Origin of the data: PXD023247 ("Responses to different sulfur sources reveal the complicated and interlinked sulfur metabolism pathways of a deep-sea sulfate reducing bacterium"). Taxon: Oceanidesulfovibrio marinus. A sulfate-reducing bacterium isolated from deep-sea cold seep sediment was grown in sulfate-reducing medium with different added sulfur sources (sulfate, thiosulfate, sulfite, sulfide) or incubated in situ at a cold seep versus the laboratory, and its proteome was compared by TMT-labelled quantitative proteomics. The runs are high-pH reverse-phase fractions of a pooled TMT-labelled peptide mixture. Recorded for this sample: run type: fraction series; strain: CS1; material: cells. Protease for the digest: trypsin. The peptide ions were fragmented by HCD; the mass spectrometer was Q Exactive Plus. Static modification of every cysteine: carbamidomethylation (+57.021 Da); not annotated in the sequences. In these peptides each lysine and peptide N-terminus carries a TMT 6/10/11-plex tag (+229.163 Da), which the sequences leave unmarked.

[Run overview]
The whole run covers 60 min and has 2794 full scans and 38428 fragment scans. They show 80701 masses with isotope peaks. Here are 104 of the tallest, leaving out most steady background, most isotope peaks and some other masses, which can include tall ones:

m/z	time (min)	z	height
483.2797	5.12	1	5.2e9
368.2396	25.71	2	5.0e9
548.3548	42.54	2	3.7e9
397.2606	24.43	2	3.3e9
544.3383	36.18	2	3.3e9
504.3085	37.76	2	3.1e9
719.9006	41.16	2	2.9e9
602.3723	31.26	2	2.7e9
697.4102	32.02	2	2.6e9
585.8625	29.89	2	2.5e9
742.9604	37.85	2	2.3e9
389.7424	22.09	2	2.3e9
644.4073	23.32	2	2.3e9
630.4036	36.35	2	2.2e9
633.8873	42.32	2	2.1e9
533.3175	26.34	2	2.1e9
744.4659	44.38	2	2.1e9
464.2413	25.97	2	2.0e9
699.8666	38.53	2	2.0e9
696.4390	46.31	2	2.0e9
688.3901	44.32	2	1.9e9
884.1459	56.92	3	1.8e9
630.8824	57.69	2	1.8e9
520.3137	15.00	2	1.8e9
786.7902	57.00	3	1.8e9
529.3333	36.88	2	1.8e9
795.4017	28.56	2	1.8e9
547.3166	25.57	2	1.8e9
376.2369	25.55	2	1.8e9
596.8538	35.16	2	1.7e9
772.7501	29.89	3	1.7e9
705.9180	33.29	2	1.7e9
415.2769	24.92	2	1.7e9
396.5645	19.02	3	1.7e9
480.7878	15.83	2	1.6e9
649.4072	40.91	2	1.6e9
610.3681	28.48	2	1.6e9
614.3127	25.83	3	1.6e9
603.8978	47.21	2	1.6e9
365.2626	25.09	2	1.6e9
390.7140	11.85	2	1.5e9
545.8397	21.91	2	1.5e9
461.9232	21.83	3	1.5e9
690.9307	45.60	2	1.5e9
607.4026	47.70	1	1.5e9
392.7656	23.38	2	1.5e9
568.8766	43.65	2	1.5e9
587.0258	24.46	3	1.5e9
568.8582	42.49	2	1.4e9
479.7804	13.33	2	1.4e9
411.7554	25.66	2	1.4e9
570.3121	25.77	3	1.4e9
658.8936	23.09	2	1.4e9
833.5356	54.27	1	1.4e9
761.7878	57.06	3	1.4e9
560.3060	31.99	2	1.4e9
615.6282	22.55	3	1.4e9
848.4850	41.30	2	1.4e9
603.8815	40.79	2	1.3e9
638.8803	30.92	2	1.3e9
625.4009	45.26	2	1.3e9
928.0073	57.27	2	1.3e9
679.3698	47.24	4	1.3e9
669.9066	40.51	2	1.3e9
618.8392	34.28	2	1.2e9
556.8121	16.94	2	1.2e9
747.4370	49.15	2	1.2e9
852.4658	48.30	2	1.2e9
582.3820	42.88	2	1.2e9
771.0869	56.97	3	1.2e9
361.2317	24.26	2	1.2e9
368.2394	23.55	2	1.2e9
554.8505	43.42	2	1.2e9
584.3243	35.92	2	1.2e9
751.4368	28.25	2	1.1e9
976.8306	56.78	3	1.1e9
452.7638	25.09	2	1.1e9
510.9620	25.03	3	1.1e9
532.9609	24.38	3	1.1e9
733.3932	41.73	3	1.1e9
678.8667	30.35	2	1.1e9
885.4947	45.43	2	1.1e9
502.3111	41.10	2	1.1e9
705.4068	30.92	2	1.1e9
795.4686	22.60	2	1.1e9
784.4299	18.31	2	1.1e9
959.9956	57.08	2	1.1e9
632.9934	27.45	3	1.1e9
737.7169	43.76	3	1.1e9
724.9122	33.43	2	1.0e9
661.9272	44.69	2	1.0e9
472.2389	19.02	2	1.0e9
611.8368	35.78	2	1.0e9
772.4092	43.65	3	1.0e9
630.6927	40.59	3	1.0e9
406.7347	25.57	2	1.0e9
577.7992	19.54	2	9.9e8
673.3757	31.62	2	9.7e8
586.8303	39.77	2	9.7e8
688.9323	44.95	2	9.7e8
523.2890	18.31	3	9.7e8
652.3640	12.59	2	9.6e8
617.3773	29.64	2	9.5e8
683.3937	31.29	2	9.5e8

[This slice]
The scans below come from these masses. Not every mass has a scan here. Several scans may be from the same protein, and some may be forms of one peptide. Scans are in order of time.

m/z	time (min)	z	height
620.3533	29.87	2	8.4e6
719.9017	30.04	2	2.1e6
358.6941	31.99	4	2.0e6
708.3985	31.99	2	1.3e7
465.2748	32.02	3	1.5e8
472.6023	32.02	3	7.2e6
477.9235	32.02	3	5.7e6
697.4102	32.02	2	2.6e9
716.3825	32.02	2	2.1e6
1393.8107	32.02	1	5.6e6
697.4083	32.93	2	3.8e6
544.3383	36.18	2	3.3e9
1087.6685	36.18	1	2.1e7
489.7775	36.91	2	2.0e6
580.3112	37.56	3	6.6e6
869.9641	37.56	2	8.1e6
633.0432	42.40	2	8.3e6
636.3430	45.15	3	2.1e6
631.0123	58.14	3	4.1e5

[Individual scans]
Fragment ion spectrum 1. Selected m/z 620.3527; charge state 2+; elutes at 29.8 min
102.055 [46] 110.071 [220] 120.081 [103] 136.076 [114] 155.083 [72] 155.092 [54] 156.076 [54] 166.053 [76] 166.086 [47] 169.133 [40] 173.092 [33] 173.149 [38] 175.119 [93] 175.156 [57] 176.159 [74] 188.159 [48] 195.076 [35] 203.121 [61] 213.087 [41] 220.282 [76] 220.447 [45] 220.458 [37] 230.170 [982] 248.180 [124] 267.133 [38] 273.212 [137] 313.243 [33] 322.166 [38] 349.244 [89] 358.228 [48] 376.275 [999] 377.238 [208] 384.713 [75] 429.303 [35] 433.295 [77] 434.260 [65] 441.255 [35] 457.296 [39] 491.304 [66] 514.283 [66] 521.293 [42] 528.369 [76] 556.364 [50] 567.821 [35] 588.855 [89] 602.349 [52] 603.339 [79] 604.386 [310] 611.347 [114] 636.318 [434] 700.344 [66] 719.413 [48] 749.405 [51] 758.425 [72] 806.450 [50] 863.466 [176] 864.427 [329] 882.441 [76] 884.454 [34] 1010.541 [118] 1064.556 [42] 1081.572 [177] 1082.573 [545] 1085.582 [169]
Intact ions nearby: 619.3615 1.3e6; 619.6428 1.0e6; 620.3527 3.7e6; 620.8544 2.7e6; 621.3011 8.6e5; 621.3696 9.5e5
Fragment ions:
376.28 y_1
491.30 y_2
604.39 y_3
719.41 y_4
806.45 y_5
863.47 y_6
377.24 b_1
434.26 b_2
521.29 b_3
636.32 b_4
749.41 b_5
864.43 b_6
349.24 a_1
611.35 prec-H2O++
120.08 imm(F)
230.17 tag ion
Candidate: FGSDLDK, probability 99%

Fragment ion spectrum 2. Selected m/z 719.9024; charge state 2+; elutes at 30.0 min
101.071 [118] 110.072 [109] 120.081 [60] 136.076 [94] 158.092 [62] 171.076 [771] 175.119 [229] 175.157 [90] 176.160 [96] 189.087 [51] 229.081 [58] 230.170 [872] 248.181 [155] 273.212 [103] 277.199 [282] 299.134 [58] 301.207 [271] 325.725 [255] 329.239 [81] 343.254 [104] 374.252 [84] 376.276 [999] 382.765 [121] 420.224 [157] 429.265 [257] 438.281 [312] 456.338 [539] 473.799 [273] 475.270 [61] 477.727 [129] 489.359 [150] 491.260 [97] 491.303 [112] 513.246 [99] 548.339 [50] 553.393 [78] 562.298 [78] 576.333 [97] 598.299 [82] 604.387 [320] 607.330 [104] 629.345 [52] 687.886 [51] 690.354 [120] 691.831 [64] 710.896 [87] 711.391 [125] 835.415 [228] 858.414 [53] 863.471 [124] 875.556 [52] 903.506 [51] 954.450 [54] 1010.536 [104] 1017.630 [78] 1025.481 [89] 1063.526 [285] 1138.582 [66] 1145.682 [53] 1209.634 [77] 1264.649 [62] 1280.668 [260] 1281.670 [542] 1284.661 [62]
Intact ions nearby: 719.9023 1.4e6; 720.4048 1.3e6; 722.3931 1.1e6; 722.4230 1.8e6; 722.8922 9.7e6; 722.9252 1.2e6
Compared with scan 1, this peptide measures about 199.10 Da heavier. Shared peaks include that scan's y_1, y_2, y_3 and y_6. Shifted by that mass: that scan's b_1 to 576.33 (b_3 here), b_4 to 835.42 (b_6 here), b_6 to 1063.53 (b_8 here).
Fragment ions:
376.28 y_1
491.30 y_2
604.39 y_3
863.47 y_6
1010.54 y_7
301.21 b_1
429.27 b_2
576.33 b_3
835.42 b_6
1063.53 b_8
273.21 a_1
548.34 a_3
710.90 prec-H2O++
711.39 prec-NH3++
101.07 imm(Q)
120.08 imm(F)
230.17 tag ion
Candidate: AQFGSDLDK, probability 99%

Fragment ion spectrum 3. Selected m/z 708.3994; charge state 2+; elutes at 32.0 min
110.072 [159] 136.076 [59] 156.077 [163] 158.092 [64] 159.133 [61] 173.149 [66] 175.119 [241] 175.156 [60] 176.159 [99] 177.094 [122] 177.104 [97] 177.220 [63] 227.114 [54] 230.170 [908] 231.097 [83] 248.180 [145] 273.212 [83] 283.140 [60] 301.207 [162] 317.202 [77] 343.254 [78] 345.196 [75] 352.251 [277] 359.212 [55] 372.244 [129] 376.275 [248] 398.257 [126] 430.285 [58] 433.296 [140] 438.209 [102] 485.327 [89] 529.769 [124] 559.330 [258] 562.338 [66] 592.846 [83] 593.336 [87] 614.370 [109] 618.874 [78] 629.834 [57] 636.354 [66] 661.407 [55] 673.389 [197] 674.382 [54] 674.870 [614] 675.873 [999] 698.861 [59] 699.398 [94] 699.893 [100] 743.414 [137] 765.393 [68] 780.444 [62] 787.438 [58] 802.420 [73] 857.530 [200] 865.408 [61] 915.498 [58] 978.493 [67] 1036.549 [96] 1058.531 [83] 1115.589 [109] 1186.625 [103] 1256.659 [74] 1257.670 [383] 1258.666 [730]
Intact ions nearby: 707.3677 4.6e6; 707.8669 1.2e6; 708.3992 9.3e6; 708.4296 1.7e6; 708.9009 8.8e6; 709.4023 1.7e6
Fragment ions:
376.28 y_1
802.42 y_4
1115.59 y_7
301.21 b_1
372.24 b_2
485.33 b_3
614.37 b_4
765.39 b_5
273.21 a_1
699.40 prec-H2O++
230.17 tag ion
Candidate: AAIEEFQK plus a sodium ion in place of a proton (+21.982 Da), site not determined, probability 40%

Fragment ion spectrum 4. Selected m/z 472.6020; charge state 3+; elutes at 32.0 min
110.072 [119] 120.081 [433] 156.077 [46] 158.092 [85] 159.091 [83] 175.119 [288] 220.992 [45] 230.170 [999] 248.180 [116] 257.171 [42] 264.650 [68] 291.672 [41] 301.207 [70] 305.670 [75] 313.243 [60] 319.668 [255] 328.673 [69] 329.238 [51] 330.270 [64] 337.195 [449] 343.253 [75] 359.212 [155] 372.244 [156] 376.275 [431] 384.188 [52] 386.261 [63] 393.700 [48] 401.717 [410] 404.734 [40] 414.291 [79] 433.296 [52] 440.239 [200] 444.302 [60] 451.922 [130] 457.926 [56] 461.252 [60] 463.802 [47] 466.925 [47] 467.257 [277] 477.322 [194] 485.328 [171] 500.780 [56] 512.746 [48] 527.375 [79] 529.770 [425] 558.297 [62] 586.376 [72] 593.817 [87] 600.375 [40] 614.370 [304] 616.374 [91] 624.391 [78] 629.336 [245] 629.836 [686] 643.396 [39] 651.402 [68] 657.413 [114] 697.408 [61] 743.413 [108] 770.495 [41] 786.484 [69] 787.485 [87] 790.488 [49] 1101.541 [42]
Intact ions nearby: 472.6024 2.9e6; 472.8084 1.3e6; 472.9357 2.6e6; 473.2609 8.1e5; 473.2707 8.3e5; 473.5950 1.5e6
Fragment ions:
376.28 y_1
651.40 y_3
401.72 y_4++
558.30 y_7++
301.21 b_1
372.24 b_2
485.33 b_3
614.37 b_4
586.38 a_4
466.93 prec-NH3+++
120.08 imm(F)
230.17 tag ion
Candidate: AAIEEFQK with a sodium ion in place of a proton (+21.982 Da); the site is not settled, probability 90%

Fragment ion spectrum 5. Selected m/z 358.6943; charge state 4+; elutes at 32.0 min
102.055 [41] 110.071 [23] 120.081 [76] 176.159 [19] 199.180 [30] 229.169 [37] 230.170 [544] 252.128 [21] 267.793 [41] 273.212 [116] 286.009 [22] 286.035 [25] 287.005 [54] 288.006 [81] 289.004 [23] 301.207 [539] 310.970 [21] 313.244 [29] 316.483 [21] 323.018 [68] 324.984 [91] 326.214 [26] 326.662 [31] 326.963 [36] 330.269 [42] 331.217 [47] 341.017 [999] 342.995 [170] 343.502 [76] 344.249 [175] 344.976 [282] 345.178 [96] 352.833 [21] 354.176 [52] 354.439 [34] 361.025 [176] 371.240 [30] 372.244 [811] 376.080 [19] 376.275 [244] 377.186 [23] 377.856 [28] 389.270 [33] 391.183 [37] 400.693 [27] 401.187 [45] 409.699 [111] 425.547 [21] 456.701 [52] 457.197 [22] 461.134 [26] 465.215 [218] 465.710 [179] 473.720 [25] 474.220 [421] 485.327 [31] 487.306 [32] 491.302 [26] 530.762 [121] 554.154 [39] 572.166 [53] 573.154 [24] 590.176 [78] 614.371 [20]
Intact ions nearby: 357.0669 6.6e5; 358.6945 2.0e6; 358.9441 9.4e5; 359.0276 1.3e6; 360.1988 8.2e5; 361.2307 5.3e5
Compared with scan 4, the neutral mass is about 15.96 Da heavier. Recurring here: that scan's b_1, b_2, b_3, b_4 and y_1. Moved by the same mass, divided by the ion's charge: scan 4's y_4++ to 409.70.
Fragment ions:
376.28 y_1
409.70 y_4++
474.22 y_5++
530.76 y_6++
301.21 b_1
372.24 b_2
485.33 b_3
614.37 b_4
487.31 y_2-NH3
400.69 y_4-H2O++
401.19 y_4-NH3++
465.22 y_5-H2O++
465.71 y_5-NH3++
273.21 a_1
344.25 a_2
354.44 prec-NH3++++
572.17 internal EE(+37.95)FQ
102.06 imm(E)
120.08 imm(F)
230.17 tag ion
Candidate: AAIEEFQK, carrying a calcium ion in place of two protons (+37.947 Da) at an undetermined site, probability 90%

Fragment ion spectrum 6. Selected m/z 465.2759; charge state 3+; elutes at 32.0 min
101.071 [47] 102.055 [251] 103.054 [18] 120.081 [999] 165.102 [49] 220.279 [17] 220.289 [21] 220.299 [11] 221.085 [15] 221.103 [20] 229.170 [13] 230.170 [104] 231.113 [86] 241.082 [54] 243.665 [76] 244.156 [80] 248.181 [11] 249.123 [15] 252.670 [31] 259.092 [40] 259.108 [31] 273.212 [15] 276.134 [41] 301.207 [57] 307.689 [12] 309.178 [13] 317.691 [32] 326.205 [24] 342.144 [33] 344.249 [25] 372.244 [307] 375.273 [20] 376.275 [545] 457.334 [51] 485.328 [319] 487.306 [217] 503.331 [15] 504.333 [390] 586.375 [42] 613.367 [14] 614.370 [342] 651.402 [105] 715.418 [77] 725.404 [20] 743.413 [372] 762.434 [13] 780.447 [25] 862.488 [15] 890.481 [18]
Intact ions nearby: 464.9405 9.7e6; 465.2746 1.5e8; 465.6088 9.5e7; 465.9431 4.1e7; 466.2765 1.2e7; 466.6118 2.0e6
Relative to scan 4, this peptide measures about 21.98 Da lighter. Shared peaks include scan 4's b_1, b_2, b_3, b_4, y_1 and y_3.
Fragment ions:
376.28 y_1
504.33 y_2
252.67 y_2++
651.40 y_3
326.21 y_3++
780.45 y_4
301.21 b_1
372.24 b_2
485.33 b_3
614.37 b_4
743.41 b_5
890.48 b_6
487.31 y_2-NH3
244.16 y_2-NH3++
317.69 y_3-NH3++
762.43 y_4-H2O
725.40 b_5-H2O
273.21 a_1
344.25 a_2
457.33 a_3
586.38 a_4
715.42 a_5
862.49 a_6
241.08 internal EE-H2O
259.09 internal EE
276.13 internal FQ
101.07 imm(Q)
102.06 imm(E)
120.08 imm(F)
230.17 tag ion
Candidate: AAIEEFQK, probability 99%

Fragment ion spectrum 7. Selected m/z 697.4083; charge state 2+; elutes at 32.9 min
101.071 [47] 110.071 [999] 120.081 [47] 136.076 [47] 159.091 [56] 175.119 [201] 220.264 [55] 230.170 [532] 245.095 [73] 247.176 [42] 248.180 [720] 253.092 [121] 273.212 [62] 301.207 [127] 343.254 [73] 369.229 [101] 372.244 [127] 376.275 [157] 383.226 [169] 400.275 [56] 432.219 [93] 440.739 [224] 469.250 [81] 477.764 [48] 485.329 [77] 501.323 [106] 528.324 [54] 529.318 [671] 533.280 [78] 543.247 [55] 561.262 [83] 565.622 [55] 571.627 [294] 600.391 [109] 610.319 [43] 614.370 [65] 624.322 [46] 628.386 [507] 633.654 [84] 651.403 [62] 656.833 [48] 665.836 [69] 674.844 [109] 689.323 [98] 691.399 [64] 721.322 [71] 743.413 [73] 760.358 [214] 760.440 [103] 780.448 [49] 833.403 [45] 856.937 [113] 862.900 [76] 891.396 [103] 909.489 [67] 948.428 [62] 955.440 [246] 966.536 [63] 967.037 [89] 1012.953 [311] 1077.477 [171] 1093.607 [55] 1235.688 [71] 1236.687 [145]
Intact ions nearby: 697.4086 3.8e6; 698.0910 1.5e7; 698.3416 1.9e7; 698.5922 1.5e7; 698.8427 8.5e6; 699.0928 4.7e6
The same neutral mass as scan 6, at another charge. Shared peaks include scan 6's b_1, b_2, b_3, b_4, b_5, y_1, y_3 and y_4.
Fragment ions:
376.28 y_1
651.40 y_3
780.45 y_4
909.49 y_5
1093.61 y_7
301.21 b_1
372.24 b_2
485.33 b_3
614.37 b_4
743.41 b_5
273.21 a_1
101.07 imm(Q)
120.08 imm(F)
230.17 tag ion
Candidate: AAIEEFQK, probability 90%

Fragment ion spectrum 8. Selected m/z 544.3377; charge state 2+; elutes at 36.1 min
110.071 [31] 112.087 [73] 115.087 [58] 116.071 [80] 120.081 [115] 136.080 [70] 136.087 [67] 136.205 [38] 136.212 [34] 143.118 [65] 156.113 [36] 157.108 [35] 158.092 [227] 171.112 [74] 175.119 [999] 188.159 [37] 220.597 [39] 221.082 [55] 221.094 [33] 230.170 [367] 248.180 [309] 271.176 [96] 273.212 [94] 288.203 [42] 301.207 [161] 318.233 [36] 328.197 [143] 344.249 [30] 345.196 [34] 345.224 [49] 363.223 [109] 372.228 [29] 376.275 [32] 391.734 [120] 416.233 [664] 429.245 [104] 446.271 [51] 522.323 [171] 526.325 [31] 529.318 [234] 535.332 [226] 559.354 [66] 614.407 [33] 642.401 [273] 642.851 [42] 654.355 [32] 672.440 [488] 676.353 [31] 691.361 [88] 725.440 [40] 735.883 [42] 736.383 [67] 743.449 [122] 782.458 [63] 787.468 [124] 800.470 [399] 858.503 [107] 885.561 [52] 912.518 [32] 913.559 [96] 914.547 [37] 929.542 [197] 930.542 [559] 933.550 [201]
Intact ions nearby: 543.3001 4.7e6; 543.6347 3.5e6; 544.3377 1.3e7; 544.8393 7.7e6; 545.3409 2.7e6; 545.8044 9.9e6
Fragment ions:
175.12 y_1
288.20 y_2
345.22 y_3
446.27 y_4
559.35 y_5
672.44 y_6
787.47 y_7
301.21 b_1
416.23 b_2
529.32 b_3
642.40 b_4
743.45 b_5
800.47 b_6
913.56 b_7
157.11 y_1-H2O
158.09 y_1-NH3
271.18 y_2-NH3
328.20 y_3-NH3
429.25 y_4-NH3
725.44 b_5-H2O
782.46 b_6-H2O
273.21 a_1
614.41 a_4
885.56 a_7
535.33 prec-H2O++
143.12 internal GI-CO
171.11 internal GI
112.09 imm(R-NH3)
230.17 tag ion
Candidate: ADILTGIR, probability 99%

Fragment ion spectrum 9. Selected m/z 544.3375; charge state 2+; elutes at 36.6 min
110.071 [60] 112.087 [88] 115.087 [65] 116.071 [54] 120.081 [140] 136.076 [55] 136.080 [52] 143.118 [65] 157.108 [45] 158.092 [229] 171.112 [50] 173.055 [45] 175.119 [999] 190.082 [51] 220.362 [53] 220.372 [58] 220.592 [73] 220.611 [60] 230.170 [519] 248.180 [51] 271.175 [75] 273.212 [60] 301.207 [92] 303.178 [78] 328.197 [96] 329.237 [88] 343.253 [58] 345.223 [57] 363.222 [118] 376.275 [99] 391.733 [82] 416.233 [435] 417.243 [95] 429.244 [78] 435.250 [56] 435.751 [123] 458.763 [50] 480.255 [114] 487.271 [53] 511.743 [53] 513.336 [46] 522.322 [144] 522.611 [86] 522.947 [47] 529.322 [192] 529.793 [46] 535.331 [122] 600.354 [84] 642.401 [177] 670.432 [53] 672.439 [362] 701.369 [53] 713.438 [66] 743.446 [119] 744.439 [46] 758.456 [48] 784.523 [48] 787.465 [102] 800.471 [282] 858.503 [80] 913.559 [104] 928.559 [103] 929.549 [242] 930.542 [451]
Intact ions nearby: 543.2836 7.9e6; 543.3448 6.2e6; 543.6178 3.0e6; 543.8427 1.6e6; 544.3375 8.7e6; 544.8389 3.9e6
Same precursor as scan 8. Shared peaks include scan 8's b_4, b_5, b_6, b_7, y_1, y_3, y_6 and y_7.
Fragment ions:
175.12 y_1
345.22 y_3
672.44 y_6
787.47 y_7
301.21 b_1
416.23 b_2
529.32 b_3
642.40 b_4
743.45 b_5
800.47 b_6
913.56 b_7
157.11 y_1-H2O
158.09 y_1-NH3
271.18 y_2-NH3
328.20 y_3-NH3
429.24 y_4-NH3
273.21 a_1
535.33 prec-H2O++
143.12 internal GI-CO
171.11 internal GI
112.09 imm(R-NH3)
230.17 tag ion
Candidate: ADILTGIR, probability 99%

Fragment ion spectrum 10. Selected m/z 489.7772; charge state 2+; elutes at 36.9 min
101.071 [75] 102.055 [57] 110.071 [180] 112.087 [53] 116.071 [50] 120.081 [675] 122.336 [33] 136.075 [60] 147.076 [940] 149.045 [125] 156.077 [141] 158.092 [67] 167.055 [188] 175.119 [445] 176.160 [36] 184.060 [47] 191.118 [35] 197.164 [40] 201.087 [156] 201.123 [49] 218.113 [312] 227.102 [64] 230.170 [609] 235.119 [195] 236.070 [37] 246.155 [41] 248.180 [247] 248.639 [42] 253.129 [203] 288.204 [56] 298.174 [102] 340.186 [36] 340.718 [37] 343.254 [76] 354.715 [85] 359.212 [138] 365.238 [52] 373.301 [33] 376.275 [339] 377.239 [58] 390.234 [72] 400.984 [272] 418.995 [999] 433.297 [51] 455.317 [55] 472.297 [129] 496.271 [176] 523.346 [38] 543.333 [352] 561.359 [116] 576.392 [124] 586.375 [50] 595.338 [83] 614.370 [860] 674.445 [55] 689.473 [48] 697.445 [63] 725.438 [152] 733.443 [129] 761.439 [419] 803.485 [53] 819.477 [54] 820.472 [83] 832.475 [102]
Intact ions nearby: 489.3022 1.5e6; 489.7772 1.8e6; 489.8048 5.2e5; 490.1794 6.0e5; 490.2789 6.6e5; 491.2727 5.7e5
Fragment ions:
147.08 y_1
218.11 y_2
359.21 b_1
472.30 b_2
543.33 b_3
614.37 b_4
761.44 b_5
832.48 b_6
201.09 y_2-NH3
586.38 a_4
733.44 a_5
101.07 imm(Q)
102.06 imm(E)
120.08 imm(F)
230.17 tag ion
Candidate: ELAAFAQ, probability 98%

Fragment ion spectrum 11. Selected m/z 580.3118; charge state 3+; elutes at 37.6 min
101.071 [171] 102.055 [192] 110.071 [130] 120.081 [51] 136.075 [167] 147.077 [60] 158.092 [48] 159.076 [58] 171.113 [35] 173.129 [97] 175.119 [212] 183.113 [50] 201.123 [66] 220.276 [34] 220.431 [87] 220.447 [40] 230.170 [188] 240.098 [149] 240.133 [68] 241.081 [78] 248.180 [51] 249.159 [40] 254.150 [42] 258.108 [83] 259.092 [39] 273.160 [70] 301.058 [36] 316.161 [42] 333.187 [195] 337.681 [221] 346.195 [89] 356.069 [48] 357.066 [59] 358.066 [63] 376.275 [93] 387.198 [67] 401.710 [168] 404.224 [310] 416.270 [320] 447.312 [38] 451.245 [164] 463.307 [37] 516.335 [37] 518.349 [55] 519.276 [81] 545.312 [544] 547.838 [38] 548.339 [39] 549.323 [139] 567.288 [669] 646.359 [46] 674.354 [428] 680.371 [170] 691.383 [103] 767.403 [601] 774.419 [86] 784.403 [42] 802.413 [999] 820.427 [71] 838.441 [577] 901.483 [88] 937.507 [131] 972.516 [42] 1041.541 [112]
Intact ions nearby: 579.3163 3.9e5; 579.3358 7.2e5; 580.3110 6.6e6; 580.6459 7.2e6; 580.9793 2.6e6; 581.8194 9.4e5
Fragment ions:
175.12 y_1
333.19 y_3
404.22 y_4
567.29 y_5
680.37 y_6
767.40 y_7
838.44 y_8
937.51 y_9
416.27 b_2
545.31 b_3
674.35 b_4
802.41 b_5
901.48 b_6
972.52 b_7
158.09 y_1-NH3
316.16 y_3-NH3
387.20 y_4-NH3
820.43 y_8-H2O
784.40 b_5-H2O
1041.54 b_8-H2O
646.36 a_4
774.42 a_5
159.08 internal AS
171.11 internal VA
173.13 internal SL-CO
183.11 internal SL-H2O
201.12 internal SL
240.10 internal EQ-H2O
241.08 internal EE-H2O
258.11 internal EQ
259.09 internal EE
101.07 imm(Q)
102.06 imm(E)
136.08 imm(Y)
230.17 tag ion
Candidate: SVEEQVASLYAGTR, probability 99%

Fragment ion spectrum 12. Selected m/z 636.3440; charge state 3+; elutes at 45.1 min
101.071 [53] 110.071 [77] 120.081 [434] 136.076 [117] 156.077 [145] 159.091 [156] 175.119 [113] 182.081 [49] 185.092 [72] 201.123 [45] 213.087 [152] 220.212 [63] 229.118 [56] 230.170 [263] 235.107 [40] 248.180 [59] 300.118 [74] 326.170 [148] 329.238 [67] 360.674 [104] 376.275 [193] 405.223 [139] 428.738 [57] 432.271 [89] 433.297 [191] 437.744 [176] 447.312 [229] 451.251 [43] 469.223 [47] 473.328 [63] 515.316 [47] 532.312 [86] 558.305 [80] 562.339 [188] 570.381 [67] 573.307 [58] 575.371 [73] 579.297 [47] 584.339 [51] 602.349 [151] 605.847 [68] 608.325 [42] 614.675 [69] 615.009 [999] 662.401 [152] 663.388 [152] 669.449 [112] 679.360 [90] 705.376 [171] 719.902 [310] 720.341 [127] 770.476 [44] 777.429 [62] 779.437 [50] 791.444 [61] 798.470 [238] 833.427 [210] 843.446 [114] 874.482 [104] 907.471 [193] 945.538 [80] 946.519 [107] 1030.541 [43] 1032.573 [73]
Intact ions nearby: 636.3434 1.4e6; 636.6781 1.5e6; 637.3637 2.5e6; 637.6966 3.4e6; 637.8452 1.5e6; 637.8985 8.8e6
Fragment ions:
175.12 y_1
469.22 y_3
432.27 b_3++
532.31 b_5++
605.85 b_6++
719.90 b_8++
405.22 y_3-CH4SO
615.01 prec-CH4SO+++
120.08 imm(F)
230.17 tag ion
Candidate: KFEAEFLDFM(+15.99)R, probability 99%

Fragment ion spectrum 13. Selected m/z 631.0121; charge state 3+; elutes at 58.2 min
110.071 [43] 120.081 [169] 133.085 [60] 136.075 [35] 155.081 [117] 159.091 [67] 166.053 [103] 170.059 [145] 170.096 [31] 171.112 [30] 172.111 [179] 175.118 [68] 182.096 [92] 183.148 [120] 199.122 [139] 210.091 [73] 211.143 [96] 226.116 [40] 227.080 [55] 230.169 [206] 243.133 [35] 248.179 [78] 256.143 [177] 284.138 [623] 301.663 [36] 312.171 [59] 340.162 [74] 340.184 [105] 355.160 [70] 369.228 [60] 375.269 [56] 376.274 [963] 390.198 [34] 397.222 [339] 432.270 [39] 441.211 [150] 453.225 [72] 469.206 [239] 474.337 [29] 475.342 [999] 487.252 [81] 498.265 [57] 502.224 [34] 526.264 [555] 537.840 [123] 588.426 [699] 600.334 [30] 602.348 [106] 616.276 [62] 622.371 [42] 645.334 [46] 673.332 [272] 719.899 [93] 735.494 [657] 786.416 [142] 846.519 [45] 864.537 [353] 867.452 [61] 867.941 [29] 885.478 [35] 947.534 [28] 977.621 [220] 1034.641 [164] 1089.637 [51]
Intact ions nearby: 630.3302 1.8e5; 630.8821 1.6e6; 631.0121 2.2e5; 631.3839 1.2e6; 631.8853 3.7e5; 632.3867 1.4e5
Against scan 12, this peptide measures about 16.00 Da lighter. Shared peaks include that scan's b_3++, b_8++ and y_1. Shifted by that mass: scan 12's y_3 to 453.23.
Fragment ions:
175.12 y_1
453.23 y_3
432.27 b_3++
719.90 b_8++
846.52 b_3-NH3
120.08 imm(F)
230.17 tag ion
Candidate: KFEAEFLDFMR, probability 90%

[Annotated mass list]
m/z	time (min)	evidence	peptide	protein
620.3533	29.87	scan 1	FGSDLDK	atpA
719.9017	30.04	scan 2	AQFGSDLDK	atpA
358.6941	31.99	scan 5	AAIEEFQK with a calcium ion in place of two protons (+37.947 Da); the site is not settled	atpA
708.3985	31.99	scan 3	AAIEEFQK plus a sodium ion in place of a proton (+21.982 Da), site not determined (only a guess)	atpA, if the peptide is right
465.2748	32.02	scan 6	AAIEEFQK	atpA
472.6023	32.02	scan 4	AAIEEFQK with a sodium ion in place of a proton (+21.982 Da) (unlocalised)	atpA
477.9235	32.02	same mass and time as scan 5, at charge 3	AAIEEFQK plus a calcium ion in place of two protons (+37.947 Da), site not determined	atpA
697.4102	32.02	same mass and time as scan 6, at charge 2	AAIEEFQK	atpA
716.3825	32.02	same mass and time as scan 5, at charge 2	AAIEEFQK, carrying a calcium ion in place of two protons (+37.947 Da) at an undetermined site	atpA
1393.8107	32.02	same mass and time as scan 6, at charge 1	AAIEEFQK	atpA
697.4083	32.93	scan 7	AAIEEFQK	atpA
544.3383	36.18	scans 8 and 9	ADILTGIR	atpA
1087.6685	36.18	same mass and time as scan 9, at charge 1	ADILTGIR	atpA
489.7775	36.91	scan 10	ELAAFAQ	atpA
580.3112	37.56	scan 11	SVEEQVASLYAGTR	atpA
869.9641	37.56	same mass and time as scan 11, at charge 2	SVEEQVASLYAGTR	atpA
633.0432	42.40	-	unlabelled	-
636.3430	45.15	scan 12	KFEAEFLDFM(+15.99)R	atpA
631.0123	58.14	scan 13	KFEAEFLDFMR	atpA

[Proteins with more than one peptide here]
- Scans 1, 2, 4, 5, 6, 7, 8, 9, 10, 11, 12 and 13: 7 peptides of ATP synthase subunit alpha (atpA, A0A6P1ZNI9). These scans cover residues 391-404, 429-442, 455-465, 469-476 and 491-498 of its 502 residues. Scan 3 may belong here too.